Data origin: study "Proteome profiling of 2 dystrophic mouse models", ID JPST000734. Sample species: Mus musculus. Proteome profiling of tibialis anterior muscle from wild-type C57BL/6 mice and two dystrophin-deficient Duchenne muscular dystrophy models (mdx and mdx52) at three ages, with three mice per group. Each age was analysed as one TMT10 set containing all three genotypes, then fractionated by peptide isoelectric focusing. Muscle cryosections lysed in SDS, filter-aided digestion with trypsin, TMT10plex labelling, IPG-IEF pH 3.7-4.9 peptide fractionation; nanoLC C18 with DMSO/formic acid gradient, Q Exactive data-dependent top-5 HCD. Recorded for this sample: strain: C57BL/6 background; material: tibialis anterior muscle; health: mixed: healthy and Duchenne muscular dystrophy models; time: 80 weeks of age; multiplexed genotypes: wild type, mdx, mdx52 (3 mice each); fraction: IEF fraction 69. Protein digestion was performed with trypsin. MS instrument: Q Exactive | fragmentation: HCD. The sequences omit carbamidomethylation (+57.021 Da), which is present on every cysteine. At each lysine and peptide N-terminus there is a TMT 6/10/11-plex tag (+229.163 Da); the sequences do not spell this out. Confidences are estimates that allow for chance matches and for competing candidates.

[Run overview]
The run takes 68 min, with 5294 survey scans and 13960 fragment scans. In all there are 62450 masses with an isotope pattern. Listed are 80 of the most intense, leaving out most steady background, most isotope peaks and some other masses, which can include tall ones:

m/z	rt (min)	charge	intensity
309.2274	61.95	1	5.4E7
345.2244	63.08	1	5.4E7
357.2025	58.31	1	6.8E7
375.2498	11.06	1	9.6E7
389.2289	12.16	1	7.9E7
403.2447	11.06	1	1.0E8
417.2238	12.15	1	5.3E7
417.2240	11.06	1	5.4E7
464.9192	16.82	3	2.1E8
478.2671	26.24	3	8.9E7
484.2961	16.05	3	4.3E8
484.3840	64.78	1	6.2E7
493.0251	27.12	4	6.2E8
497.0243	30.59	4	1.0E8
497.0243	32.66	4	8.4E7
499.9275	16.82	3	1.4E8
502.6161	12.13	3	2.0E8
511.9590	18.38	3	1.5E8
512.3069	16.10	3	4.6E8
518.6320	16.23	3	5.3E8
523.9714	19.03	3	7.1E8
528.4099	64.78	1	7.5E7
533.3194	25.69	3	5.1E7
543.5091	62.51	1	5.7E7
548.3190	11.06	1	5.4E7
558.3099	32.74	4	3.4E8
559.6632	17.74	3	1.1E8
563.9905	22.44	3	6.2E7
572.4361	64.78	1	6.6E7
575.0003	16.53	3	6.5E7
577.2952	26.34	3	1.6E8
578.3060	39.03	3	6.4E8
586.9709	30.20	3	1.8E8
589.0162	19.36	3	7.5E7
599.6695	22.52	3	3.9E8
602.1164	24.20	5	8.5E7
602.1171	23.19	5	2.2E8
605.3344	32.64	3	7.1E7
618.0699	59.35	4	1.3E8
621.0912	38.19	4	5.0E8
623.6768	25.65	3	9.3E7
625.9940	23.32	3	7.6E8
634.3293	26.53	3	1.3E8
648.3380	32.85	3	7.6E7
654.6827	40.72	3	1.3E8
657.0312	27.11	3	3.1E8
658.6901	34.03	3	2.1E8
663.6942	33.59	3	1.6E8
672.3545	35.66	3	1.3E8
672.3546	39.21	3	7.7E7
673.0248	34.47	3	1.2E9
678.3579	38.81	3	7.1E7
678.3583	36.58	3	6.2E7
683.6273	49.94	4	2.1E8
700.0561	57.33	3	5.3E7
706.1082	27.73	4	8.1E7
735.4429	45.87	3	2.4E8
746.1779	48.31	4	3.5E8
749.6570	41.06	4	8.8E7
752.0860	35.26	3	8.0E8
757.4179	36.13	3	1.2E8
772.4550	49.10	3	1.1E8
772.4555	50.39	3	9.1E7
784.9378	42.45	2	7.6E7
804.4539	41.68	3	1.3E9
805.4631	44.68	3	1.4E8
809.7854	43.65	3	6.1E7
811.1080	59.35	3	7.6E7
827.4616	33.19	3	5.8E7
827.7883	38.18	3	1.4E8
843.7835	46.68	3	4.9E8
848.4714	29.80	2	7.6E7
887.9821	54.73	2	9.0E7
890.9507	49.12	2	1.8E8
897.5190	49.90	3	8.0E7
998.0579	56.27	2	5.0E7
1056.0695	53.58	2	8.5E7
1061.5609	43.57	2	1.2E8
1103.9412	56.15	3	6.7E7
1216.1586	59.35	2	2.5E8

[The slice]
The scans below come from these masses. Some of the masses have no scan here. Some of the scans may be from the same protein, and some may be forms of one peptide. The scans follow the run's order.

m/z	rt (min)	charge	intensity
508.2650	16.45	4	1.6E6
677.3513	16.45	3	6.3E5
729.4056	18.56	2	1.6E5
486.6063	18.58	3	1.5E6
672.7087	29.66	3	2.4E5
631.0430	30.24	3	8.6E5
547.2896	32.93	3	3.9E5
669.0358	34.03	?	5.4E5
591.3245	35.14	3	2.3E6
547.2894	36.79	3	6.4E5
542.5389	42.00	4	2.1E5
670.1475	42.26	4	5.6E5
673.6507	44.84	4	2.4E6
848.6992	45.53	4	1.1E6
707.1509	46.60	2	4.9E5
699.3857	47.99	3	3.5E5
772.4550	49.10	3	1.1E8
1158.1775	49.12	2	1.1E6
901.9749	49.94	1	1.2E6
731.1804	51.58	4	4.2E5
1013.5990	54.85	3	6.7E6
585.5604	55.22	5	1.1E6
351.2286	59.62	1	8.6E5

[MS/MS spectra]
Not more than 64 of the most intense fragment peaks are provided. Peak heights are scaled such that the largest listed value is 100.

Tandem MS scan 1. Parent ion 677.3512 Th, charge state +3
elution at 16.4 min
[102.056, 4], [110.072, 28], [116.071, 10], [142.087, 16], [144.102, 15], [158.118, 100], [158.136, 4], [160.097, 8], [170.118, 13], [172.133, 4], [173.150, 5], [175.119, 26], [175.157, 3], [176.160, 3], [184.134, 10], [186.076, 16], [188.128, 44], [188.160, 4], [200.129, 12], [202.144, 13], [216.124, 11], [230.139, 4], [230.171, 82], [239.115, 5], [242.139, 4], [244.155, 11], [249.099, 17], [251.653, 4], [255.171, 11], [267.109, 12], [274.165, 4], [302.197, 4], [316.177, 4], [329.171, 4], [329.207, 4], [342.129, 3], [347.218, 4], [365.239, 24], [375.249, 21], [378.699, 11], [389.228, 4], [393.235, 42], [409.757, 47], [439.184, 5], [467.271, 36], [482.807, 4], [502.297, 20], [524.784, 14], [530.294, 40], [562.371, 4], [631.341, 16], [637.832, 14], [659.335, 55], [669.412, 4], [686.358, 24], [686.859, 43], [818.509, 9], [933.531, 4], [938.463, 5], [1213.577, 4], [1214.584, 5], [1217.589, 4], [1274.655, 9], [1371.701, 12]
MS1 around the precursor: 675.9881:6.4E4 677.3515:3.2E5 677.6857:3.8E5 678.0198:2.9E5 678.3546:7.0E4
Candidate sequences:
1) YHEPPEDDKASQR, probability 99%
Source protein: Calsequestrin-1 (Casq1, O09165)
Labelled peaks:
175.12	y1
818.51	y5
409.76	y5(2+)
933.53	y6
467.27	y6(2+)
524.78	y7(2+)
1274.66	y9
637.83	y9(2+)
1371.70	y10
686.36	y10(2+)
393.24	b1
530.29	b2
659.34	b3
378.70	b4(2+)
365.24	a1
502.30	a2
631.34	a3
239.12	internal HE-28
249.10	internal HE-18
267.11	internal HE
342.13	internal PED
439.18	internal PPED
102.06	immonium E
110.07	immonium H
230.17	tag ion

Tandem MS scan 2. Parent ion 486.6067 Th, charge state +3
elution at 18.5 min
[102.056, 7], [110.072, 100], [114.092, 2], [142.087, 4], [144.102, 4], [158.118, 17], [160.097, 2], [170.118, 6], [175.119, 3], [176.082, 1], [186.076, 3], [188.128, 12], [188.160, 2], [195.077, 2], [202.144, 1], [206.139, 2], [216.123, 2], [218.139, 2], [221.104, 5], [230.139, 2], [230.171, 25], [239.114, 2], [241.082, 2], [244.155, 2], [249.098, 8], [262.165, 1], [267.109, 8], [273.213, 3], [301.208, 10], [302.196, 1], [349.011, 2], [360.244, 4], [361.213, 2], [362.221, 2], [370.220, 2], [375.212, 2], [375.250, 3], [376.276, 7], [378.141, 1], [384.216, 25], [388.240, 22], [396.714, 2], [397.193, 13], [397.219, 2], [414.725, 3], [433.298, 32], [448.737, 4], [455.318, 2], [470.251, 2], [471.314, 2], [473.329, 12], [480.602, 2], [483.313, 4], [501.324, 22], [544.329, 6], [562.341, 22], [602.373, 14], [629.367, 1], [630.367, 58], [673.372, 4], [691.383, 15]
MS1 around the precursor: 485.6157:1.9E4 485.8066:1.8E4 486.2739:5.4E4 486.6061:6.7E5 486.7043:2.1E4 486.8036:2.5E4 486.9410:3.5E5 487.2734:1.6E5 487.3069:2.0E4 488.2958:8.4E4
Candidate sequences:
1) ASLEHEEGK, probability 99%
Source protein: Myosin-4 (Myh4, Q5SX39) (or a close relative)
Labelled peaks:
376.28	y1
433.30	y2
562.34	y3
691.38	y4
414.73	y5(2+)
301.21	b1
388.24	b2
501.32	b3
630.37	b4
384.22	b5(2+)
448.74	b6(2+)
544.33	y3-18
673.37	y4-18
483.31	b3-18
375.21	b5-18(2+)
273.21	a1
360.24	a2
473.33	a3
602.37	a4
480.60	p-18(3+)
239.11	internal EH-28
249.10	internal EH-18
267.11	internal EH
102.06	immonium E
110.07	immonium H
230.17	tag ion

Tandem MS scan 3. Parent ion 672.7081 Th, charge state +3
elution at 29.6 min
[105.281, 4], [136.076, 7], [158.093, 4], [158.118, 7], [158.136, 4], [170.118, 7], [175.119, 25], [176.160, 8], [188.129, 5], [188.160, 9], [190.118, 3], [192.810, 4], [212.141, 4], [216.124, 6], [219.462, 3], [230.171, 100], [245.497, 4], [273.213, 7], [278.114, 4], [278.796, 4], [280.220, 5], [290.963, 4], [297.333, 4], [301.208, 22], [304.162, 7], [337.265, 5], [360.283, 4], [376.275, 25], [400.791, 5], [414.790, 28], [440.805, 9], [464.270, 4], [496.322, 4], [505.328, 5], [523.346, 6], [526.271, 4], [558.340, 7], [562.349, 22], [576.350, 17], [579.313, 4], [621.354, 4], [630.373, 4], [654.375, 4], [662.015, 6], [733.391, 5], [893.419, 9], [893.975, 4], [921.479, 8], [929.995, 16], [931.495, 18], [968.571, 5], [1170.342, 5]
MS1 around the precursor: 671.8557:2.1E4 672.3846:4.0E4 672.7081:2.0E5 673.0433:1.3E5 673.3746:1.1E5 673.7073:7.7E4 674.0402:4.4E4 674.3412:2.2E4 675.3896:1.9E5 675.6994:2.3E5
Candidate sequences:
1) AYNAEDNEKFK, probability 99%
Source protein: CXXC motif containing zinc binding protein (Czib, Q8BHG2)
Labelled peaks:
376.28	y1
523.35	y2
440.81	y3(2+)
505.33	y4(2+)
562.35	y5(2+)
301.21	b1
464.27	b2
893.42	b6
496.32	y4-18(2+)
273.21	a1
136.08	immonium Y
230.17	tag ion

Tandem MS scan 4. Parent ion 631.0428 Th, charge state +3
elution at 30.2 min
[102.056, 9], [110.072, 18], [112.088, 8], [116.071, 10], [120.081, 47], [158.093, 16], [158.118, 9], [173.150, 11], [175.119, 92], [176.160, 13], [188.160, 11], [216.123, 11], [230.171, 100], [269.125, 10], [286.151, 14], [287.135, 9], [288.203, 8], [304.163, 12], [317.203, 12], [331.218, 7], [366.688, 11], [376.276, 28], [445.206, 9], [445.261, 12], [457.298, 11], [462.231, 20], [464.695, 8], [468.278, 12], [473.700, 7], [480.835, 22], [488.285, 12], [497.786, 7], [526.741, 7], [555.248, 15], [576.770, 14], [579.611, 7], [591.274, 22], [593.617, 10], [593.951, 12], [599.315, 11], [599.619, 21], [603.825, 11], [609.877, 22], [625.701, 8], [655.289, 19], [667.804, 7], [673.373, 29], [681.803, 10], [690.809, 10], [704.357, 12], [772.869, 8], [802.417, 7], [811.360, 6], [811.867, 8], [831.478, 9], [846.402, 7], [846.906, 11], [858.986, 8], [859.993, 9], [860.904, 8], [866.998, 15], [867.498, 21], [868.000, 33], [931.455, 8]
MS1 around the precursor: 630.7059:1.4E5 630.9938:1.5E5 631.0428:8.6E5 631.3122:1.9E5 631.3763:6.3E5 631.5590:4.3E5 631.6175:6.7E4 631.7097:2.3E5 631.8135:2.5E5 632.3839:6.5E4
Candidate sequences:
1) SQLDEENLKK, probability 90%
Source protein: Serine/threonine-protein kinase SIK3 (Sik3, Q6P4S6)
Labelled peaks:
376.28	y1
480.84	y4(2+)
609.88	y6(2+)
317.20	b1
445.26	b2
673.37	b4
802.42	b5
931.46	b6
102.06	immonium E
230.17	tag ion

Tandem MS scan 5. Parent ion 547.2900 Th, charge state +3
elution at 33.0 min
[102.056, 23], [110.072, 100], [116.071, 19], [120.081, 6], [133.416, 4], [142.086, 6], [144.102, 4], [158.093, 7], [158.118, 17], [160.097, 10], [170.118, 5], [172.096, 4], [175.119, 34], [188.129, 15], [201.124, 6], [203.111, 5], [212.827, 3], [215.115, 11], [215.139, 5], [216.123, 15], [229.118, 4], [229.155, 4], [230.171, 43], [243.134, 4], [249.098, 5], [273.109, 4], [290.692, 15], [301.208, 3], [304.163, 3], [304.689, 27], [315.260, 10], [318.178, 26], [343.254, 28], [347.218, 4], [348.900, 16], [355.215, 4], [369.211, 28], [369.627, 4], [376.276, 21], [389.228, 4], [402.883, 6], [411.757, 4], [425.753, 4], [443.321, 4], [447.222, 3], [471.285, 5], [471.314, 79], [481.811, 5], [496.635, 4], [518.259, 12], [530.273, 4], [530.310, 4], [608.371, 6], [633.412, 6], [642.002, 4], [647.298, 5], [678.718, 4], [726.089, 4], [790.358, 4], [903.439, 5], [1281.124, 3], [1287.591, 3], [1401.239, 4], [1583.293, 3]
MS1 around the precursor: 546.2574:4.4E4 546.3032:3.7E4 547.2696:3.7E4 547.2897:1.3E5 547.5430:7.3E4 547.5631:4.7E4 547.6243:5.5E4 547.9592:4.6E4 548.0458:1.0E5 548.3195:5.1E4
Candidate sequences:
1) IQHELE(+14.02)EAEE(+14.02)R, probability 35%
2) LQHELE(+14.02)EAEE(+14.02)R, probability 35%
3) IQHELE(+14.02)EAE(+14.02)ER, probability 15%
Source protein: Myosin-4 (Myh4, Q5SX39) (or a close relative)
Labelled peaks, assuming the first:
175.12	y1
318.18	y2
447.22	y3
518.26	y4
647.30	y5
790.36	y6
903.44	y7
343.25	b1
471.31	b2
608.37	b3
304.69	b3(2+)
369.21	b4(2+)
425.75	b5(2+)
158.09	y1-17
315.26	a1
443.32	a2
215.14	internal EL-28
243.13	internal EL
273.11	internal E(+14.02)E
102.06	immonium E
110.07	immonium H
230.17	tag ion

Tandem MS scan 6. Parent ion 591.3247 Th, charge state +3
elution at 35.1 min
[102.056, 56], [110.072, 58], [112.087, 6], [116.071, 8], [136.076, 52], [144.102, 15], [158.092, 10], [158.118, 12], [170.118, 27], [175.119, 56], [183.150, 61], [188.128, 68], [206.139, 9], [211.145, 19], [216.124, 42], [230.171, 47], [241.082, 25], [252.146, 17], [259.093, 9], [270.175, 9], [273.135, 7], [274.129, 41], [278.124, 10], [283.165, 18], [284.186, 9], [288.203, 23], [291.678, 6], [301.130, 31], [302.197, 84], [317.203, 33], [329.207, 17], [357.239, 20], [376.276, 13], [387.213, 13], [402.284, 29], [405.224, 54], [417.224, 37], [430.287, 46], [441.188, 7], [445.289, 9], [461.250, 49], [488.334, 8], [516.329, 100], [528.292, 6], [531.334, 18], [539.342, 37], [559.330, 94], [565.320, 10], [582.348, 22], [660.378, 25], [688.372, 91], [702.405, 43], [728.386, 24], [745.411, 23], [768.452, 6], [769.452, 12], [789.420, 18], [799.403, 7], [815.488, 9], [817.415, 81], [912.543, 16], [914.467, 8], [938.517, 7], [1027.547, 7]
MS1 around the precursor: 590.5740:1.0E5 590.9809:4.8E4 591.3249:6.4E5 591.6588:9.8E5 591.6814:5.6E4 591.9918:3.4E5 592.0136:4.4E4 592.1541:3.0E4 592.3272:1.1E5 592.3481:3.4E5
Candidate sequences:
1) SLEEEPIYHR(+0.98)LR, probability 90%
Source protein: Protein phosphatase 1 regulatory subunit 12B (Ppp1r12b, Q8BG95)
Labelled peaks:
175.12	y1
288.20	y2
445.29	y3
582.35	y4
291.68	y4(2+)
745.41	y5
728.39	y11(2+)
317.20	b1
430.29	b2
559.33	b3
688.37	b4
817.42	b5
914.47	b6
1027.55	b7
158.09	y1-17
565.32	y4-17
283.17	y4-17(2+)
938.52	y7-17
799.40	b5-18
531.33	a3
660.38	a4
789.42	a5
102.06	immonium E
110.07	immonium H
112.09	immonium R-17
136.08	immonium Y
230.17	tag ion

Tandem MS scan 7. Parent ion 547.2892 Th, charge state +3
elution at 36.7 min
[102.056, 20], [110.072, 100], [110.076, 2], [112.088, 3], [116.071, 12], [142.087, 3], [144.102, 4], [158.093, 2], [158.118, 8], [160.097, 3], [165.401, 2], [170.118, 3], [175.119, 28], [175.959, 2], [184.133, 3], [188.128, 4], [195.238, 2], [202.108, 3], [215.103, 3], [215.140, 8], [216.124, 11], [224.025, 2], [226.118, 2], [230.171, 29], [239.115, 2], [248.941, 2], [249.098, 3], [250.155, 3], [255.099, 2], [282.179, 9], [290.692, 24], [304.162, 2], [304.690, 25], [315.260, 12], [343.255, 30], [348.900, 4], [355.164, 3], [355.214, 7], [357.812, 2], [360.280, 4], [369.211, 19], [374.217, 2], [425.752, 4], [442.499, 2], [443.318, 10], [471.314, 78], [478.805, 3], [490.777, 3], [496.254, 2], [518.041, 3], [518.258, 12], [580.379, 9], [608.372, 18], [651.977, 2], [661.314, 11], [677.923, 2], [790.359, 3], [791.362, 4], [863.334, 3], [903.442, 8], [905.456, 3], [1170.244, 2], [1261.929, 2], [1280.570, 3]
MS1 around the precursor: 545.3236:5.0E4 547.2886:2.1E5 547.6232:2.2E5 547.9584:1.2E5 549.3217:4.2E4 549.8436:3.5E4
Candidate sequences:
1) IQHELEE(+14.02)AE(+14.02)ER, probability 45%
2) LQHELEE(+14.02)AE(+14.02)ER, probability 45%
3) something unlisted, probability 10%
The I/L forms fit the peaks equally well.
Source protein: Myosin-4 (Myh4, Q5SX39) (or a close relative)
Labelled peaks, assuming the first:
175.12	y1
304.16	y2
518.26	y4
661.31	y5
790.36	y6
903.44	y7
343.26	b1
471.31	b2
608.37	b3
304.69	b3(2+)
369.21	b4(2+)
425.75	b5(2+)
158.09	y1-17
1280.57	y10-17
315.26	a1
443.32	a2
580.38	a3
215.10	internal E(+14.02)A
102.06	immonium E
110.07	immonium H
112.09	immonium R-17
230.17	tag ion

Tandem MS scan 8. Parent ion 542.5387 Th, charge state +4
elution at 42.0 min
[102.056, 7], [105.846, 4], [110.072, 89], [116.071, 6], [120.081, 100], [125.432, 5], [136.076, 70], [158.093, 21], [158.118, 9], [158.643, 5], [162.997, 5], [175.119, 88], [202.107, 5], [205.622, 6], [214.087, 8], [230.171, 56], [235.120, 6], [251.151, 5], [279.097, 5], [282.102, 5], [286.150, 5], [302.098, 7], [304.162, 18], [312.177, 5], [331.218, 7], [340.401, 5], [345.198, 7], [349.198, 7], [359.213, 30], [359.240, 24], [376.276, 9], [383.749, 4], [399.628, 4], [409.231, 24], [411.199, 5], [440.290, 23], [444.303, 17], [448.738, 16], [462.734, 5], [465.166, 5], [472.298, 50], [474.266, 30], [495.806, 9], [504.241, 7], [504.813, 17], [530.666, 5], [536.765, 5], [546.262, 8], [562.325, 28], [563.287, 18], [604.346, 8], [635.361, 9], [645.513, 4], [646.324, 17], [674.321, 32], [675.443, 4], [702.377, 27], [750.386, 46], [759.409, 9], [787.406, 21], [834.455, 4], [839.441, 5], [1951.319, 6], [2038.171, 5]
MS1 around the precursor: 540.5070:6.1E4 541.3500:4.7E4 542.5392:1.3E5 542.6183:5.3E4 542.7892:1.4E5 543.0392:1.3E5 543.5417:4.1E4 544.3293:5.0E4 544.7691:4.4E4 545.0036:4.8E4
Candidate sequences:
1) EIYDFM(+15.99)DELKPHR, probability 99%
Source protein: Phosphatidylserine synthase 2 (Ptdss2, Q9Z1X2)
Labelled peaks:
175.12	y1
312.18	y2
409.23	y3
383.75	y4(2+)
440.29	y5(2+)
504.81	y6(2+)
562.33	y7(2+)
359.21	b1
472.30	b2
635.36	b3
750.39	b4
158.09	y1-17
495.81	y6-18(2+)
331.22	a1
444.30	a2
235.12	internal PH
279.10	internal YD
102.06	immonium E
110.07	immonium H
120.08	immonium F
136.08	immonium Y
230.17	tag ion

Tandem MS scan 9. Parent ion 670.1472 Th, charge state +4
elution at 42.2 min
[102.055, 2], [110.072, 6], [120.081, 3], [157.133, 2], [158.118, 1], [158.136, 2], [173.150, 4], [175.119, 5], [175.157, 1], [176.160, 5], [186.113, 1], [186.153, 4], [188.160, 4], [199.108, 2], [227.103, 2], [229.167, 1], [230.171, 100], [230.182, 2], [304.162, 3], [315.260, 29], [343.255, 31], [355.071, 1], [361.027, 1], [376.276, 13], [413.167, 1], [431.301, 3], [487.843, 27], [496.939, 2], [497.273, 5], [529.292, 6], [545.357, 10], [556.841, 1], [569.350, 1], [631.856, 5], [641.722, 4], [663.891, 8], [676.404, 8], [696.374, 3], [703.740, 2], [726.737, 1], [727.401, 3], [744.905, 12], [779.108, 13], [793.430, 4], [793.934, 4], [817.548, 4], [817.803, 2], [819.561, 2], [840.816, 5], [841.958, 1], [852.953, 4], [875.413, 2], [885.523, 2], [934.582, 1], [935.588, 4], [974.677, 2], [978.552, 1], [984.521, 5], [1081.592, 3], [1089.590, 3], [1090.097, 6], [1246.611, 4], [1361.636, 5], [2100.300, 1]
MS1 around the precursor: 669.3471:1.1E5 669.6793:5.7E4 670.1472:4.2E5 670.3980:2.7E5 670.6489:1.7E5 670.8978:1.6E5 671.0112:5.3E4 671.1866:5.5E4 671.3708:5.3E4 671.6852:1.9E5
Candidate sequences:
1) IPEGEKVDFDDIQKK, probability 99%
Source protein: Troponin T, fast skeletal muscle (Tnnt3, Q9QZ47)
Labelled peaks:
376.28	y1
431.30	y3(2+)
974.68	y4
487.84	y4(2+)
545.36	y5(2+)
676.40	y7(2+)
641.72	y10(3+)
703.74	y12(3+)
779.11	y14(3+)
343.26	b1
569.35	b3
556.84	b6(2+)
663.89	b8(2+)
315.26	a1
413.17	internal PEGE
102.06	immonium E
120.08	immonium F
230.17	tag ion

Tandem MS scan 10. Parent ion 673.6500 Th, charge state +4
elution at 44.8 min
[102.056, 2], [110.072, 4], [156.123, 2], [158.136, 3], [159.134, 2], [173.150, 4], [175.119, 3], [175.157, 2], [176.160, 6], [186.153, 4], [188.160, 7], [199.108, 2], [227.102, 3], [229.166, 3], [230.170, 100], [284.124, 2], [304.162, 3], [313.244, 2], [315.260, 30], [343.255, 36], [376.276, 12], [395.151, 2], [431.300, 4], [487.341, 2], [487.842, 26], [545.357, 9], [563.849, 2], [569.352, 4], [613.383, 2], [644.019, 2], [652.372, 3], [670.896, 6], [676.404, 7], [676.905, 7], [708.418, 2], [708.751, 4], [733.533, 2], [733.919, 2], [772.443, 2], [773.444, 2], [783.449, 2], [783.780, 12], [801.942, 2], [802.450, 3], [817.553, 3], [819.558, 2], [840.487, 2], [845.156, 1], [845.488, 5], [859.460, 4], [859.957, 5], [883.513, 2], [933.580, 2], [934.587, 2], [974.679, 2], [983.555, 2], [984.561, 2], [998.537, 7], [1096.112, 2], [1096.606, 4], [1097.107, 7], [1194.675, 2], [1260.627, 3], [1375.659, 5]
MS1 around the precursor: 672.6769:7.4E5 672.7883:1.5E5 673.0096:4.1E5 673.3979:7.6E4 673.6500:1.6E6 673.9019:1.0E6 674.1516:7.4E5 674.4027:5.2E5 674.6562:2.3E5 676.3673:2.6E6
Against scan 9, the neutral mass is about 14.01 Da heavier. The peaks in common include that scan's b1, b3, y1, y3(2+), y4, y4(2+), y5(2+) and y7(2+). Shifted by that mass, divided by the ion's charge: that scan's b6(2+) to 563.85, b8(2+) to 670.90, y12(3+) to 708.42, y14(3+) to 783.78.
Candidate sequences:
1) IPEGE(+14.02)KVDFDDIQKK, probability 80%
2) IPE(+14.02)GEKVDFDDIQKK, probability 5%
These differ only in where the modification sits.
Source protein: Troponin T, fast skeletal muscle (Tnnt3, Q9QZ47)
Labelled peaks, assuming the first:
376.28	y1
733.53	y2
431.30	y3(2+)
974.68	y4
487.84	y4(2+)
545.36	y5(2+)
676.40	y7(2+)
733.92	y8(2+)
783.45	y9(2+)
708.42	y12(3+)
783.78	y14(3+)
343.26	b1
569.35	b3
563.85	b6(2+)
613.38	b7(2+)
670.90	b8(2+)
801.94	b10(2+)
859.46	b11(2+)
315.26	a1
199.11	internal PE-28
227.10	internal PE
284.12	internal PEG
883.51	internal PEGE(+14.02)KV
102.06	immonium E
230.17	tag ion
676.91	y7(2+)+i
708.75	y12(3+)+i
802.45	b10(2+)+i
859.96	b11(2+)+i

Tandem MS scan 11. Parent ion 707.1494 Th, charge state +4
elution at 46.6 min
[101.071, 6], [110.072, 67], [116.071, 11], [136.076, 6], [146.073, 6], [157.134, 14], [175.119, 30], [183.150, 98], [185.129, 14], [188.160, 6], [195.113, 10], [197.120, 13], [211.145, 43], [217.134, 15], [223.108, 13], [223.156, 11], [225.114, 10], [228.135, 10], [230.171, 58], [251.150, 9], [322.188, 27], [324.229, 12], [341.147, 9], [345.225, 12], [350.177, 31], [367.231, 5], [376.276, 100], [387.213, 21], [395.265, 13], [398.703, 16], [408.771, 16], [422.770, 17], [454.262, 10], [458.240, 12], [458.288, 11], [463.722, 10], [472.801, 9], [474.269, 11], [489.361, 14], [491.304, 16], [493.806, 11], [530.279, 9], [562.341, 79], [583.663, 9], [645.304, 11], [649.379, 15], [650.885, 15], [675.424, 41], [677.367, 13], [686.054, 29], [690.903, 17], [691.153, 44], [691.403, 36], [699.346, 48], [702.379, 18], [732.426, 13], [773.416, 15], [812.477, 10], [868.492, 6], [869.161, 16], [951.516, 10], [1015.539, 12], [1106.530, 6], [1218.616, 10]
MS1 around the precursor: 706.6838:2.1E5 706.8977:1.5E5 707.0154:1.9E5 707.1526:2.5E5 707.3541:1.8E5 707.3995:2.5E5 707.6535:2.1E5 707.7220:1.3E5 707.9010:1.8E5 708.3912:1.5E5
Candidate sequences:
1) KQEAAIM(+15.99)DYN(+0.98)RDIAEIIK, probability 30%
2) KQEAAIM(+15.99)DYNRDIAEIIK picked at isotope +1, probability 25%
3) something unlisted, probability 45%
The extra dalton could be deamidation or an isotope peak.
Source protein: Laminin subunit gamma-1 (Lamc1, P02468), if the peptide is right
Labelled peaks, assuming the first:
376.28	y1
489.36	y2
422.77	b3(2+)
458.29	b4(2+)
493.81	b5(2+)
691.15	p-64(4+)
101.07	immonium Q
136.08	immonium Y
230.17	tag ion
691.40	p-64(4+)+i

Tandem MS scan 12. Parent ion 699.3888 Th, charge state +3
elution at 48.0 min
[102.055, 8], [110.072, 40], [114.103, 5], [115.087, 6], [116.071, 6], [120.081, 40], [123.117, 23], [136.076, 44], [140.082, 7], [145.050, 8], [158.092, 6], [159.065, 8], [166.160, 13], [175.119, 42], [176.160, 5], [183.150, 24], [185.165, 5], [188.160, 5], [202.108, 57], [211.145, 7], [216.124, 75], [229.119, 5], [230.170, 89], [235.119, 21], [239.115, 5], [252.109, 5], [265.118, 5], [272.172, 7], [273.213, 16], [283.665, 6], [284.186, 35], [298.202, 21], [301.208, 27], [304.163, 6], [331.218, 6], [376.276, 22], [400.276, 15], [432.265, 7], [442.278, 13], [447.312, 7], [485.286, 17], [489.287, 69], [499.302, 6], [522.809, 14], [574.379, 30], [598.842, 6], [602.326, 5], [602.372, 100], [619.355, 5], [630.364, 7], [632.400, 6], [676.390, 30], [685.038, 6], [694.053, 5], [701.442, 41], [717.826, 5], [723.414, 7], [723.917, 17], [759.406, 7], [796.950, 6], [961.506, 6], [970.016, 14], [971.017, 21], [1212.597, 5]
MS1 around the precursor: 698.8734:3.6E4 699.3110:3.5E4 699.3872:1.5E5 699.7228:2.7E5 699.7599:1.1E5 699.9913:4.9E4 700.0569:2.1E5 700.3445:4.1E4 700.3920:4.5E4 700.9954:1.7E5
Candidate sequences:
1) AVTEETVKEFMTPR, probability 99%
Source protein: Tryptophan--tRNA ligase, cytoplasmic (Wars1, P32921)
Labelled peaks:
175.12	y1
272.17	y2
301.21	b1
400.28	b2
630.36	b4
759.41	b5
723.41	b9(2+)
796.95	b10(2+)
961.51	b13(2+)
158.09	y1-17
273.21	a1
602.37	a4
102.06	immonium E
120.08	immonium F
230.17	tag ion

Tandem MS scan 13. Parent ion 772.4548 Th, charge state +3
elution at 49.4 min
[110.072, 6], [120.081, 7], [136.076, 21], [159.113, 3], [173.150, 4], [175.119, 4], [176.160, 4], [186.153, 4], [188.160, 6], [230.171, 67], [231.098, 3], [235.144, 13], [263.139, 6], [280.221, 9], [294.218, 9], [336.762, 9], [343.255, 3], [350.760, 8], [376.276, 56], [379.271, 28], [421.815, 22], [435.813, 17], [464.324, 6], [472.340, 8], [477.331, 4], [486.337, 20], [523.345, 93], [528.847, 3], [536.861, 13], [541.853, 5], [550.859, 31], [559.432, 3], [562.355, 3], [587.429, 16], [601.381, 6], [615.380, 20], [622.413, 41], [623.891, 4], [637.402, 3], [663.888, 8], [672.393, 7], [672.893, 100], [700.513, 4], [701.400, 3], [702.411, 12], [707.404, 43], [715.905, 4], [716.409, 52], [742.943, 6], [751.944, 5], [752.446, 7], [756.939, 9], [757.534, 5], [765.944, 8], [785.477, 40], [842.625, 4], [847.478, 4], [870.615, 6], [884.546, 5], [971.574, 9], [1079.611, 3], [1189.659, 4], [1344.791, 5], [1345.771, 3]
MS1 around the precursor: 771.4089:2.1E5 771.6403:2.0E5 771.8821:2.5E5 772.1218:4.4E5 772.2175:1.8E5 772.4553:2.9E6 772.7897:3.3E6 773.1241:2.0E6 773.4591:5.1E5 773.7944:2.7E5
Candidate sequences:
1) KLGLTEEDSVYVFK, probability 99%
Source protein: Calsequestrin-1 (Casq1, O09165)
Labelled peaks:
376.28	y1
523.35	y2
622.41	y3
785.48	y4
884.55	y5
971.57	y6
587.43	b1
294.22	b1(2+)
700.51	b2
350.76	b2(2+)
757.53	b3
379.27	b3(2+)
870.62	b4
435.81	b4(2+)
486.34	b5(2+)
550.86	b6(2+)
615.38	b7(2+)
1344.79	b8
672.89	b8(2+)
716.41	b9(2+)
765.94	b10(2+)
847.48	b11(2+)
477.33	b5-18(2+)
541.85	b6-18(2+)
663.89	b8-18(2+)
707.40	b9-18(2+)
756.94	b10-18(2+)
559.43	a1
842.63	a4
231.10	internal TE
235.14	internal VY-28
263.14	internal VY
120.08	immonium F
136.08	immonium Y
230.17	tag ion

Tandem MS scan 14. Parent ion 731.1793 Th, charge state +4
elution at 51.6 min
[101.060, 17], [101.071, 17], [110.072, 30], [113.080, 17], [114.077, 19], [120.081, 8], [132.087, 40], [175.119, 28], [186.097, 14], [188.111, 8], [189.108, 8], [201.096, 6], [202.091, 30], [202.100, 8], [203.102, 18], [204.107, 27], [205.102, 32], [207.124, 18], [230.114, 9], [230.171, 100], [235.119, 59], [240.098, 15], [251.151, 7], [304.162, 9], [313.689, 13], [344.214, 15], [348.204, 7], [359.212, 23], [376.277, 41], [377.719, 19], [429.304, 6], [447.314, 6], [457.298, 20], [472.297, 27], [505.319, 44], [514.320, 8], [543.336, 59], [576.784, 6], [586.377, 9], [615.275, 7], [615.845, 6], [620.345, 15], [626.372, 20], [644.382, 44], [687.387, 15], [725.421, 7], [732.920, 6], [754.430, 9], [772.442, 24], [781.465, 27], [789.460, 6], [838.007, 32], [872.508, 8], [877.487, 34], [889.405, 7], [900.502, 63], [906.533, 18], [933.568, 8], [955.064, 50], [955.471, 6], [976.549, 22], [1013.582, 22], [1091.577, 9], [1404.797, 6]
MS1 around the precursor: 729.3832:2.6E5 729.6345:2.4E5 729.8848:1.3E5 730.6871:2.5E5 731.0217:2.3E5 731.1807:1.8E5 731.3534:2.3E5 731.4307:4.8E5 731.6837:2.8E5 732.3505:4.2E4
Candidate sequences:
1) ELATQQLPHLLKDVGSLDEK, probability 99%
Source protein: Protein S100-A13 (S100a13, P97352)
Labelled peaks:
376.28	y1
505.32	y2
620.35	y3
877.49	y6
976.55	y7
1091.58	y8
781.47	y10(2+)
838.01	y11(2+)
906.53	y12(2+)
955.06	y13(2+)
359.21	b1
472.30	b2
543.34	b3
644.38	b4
772.44	b5
900.50	b6
1013.58	b7
626.37	b4-18
754.43	b5-18
872.51	a6
207.12	internal PH-28
230.11	internal TQ
235.12	internal PH
251.15	internal HL
348.20	internal LPH
586.38	internal LKD
933.57	internal PHLLKD
101.07	immonium Q
110.07	immonium H
230.17	tag ion

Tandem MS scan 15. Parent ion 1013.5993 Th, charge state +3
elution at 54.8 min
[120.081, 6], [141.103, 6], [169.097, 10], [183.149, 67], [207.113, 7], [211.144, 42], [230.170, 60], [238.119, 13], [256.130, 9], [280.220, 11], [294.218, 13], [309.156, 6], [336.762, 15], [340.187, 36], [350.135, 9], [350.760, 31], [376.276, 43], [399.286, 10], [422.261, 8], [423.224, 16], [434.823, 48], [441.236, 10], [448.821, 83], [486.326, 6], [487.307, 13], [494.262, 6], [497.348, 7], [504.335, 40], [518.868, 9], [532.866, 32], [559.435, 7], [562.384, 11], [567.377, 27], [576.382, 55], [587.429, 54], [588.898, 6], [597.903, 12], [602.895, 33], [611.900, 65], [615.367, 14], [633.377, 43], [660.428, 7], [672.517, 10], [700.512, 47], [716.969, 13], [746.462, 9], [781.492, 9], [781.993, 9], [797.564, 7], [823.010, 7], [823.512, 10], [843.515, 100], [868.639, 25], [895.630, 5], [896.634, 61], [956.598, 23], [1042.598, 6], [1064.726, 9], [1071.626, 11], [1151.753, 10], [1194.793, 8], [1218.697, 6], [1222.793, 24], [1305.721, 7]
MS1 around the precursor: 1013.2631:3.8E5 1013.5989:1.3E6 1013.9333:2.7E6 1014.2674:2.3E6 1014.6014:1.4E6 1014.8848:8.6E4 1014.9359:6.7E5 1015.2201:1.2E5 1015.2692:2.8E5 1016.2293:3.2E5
Candidate sequences:
1) KLPVPASAPLETASFDLPIEQK, probability 99%
Source protein: Cardiomyopathy-associated protein 5 (Cmya5, Q70KF4)
Labelled peaks:
376.28	y1
504.34	y2
633.38	y3
746.46	y4
843.52	y5
422.26	y5(2+)
956.60	y6
1071.63	y7
1218.70	y8
1305.72	y9
587.43	b1
294.22	b1(2+)
700.51	b2
350.76	b2(2+)
797.56	b3
399.29	b3(2+)
896.63	b4
448.82	b4(2+)
497.35	b5(2+)
1064.73	b6
532.87	b6(2+)
1151.75	b7
576.38	b7(2+)
1222.79	b8
611.90	b8(2+)
660.43	b9(2+)
716.97	b10(2+)
781.49	b11(2+)
486.33	y2-18
487.31	y2-17
615.37	y3-18
567.38	b7-18(2+)
602.90	b8-18(2+)
823.01	b12-18(2+)
559.44	a1
672.52	a2
868.64	a4
1194.79	a8
141.10	internal PA-28
169.10	internal PA
183.15	internal LP-28
211.14	internal LP
238.12	internal PAS-18
256.13	internal PAS
340.19	internal PLE
350.14	internal SFD
441.24	internal PLET
120.08	immonium F
230.17	tag ion
781.99	b11(2+)+i
823.51	b12-18(2+)+i

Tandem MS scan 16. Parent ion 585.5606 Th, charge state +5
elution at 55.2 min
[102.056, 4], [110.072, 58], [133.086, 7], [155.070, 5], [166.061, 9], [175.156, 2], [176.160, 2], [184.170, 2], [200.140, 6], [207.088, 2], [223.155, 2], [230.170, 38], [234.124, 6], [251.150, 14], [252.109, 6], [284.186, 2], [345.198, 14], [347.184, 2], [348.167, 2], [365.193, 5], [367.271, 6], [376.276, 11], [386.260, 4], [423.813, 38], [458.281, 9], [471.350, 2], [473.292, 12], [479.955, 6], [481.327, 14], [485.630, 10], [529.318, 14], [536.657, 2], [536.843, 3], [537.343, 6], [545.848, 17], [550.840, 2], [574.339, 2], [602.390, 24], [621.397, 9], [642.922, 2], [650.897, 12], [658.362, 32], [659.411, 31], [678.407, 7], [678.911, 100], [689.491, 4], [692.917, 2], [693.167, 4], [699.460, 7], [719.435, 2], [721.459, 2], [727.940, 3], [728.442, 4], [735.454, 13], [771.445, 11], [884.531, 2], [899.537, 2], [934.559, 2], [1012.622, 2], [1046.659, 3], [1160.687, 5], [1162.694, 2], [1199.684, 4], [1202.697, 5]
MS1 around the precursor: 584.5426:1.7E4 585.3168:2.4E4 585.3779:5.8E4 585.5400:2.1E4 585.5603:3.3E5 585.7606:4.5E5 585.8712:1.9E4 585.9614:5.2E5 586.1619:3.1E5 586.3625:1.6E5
Candidate sequences:
1) DIAEIIKDIHNLEDIKK, probability 99%
Source protein: Laminin subunit gamma-1 (Lamc1, P02468)
Labelled peaks:
376.28	y1
367.27	y2(2+)
423.81	y3(2+)
481.33	y4(2+)
545.85	y5(2+)
602.39	y6(2+)
659.41	y7(2+)
727.94	y8(2+)
485.63	y8(3+)
345.20	b1
458.28	b2
529.32	b3
658.36	b4
771.45	b5
884.53	b6
621.40	b7(2+)
678.91	b8(2+)
735.45	b9(2+)
574.34	b11(3+)
536.84	y5-18(2+)
650.90	y7-17(2+)
719.44	y8-17(2+)
223.16	internal IH-28
251.15	internal IH
252.11	internal HN
365.19	internal IHN
471.35	internal IK
473.29	internal KD
699.46	internal IIKD
102.06	immonium E
110.07	immonium H
230.17	tag ion
728.44	y8(2+)+i

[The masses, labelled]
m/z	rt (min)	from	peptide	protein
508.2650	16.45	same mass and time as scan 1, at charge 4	YHEPPEDDKASQR	Casq1
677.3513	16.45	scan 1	YHEPPEDDKASQR	Casq1
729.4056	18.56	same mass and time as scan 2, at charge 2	ASLEHEEGK	Myh4 (or a close relative)
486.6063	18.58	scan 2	ASLEHEEGK	Myh4 (or a close relative)
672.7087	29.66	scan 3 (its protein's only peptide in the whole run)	AYNAEDNEKFK	Czib (rests on one peptide)
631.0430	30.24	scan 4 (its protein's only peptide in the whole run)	SQLDEENLKK	Sik3 (rests on one peptide)
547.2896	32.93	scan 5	IQHELE(+14.02)EAEE(+14.02)R (site uncertain)	Myh4 (or a close relative)
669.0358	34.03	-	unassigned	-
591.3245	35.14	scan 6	SLEEEPIYHR(+0.98)LR	Ppp1r12b
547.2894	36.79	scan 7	IQHELEE(+14.02)AE(+14.02)ER (I or L uncertain)	Myh4 (or a close relative)
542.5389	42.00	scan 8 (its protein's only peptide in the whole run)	EIYDFM(+15.99)DELKPHR	Ptdss2 (rests on one peptide)
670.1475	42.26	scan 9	IPEGEKVDFDDIQKK	Tnnt3
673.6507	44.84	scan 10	IPEGE(+14.02)KVDFDDIQKK (site uncertain)	Tnnt3
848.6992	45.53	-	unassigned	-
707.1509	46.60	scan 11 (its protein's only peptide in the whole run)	KQEAAIM(+15.99)DYN(+0.98)RDIAEIIK (only a guess)	Lamc1, if the peptide is right (rests on one peptide)
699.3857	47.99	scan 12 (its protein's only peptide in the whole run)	AVTEETVKEFMTPR	Wars1 (rests on one peptide)
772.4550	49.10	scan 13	KLGLTEEDSVYVFK	Casq1
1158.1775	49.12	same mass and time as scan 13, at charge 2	KLGLTEEDSVYVFK	Casq1
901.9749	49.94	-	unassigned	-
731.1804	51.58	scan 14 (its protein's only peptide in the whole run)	ELATQQLPHLLKDVGSLDEK	S100a13 (rests on one peptide)
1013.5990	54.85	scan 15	KLPVPASAPLETASFDLPIEQK	Cmya5
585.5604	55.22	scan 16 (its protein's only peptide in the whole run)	DIAEIIKDIHNLEDIKK	Lamc1 (rests on one peptide)
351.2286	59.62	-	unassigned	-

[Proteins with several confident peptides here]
- Scans 1 and 13: 2 peptides of Calsequestrin-1 (Casq1, O09165). These scans cover residues 71-83 and 120-133 of its 405 residues.
- Scans 2, 5 and 7: 2 peptides of Myosin-4 (Myh4, Q5SX39). These scans cover residues 1553-1561 and 1903-1913 of its 1939 residues. Each could also come from a close relative.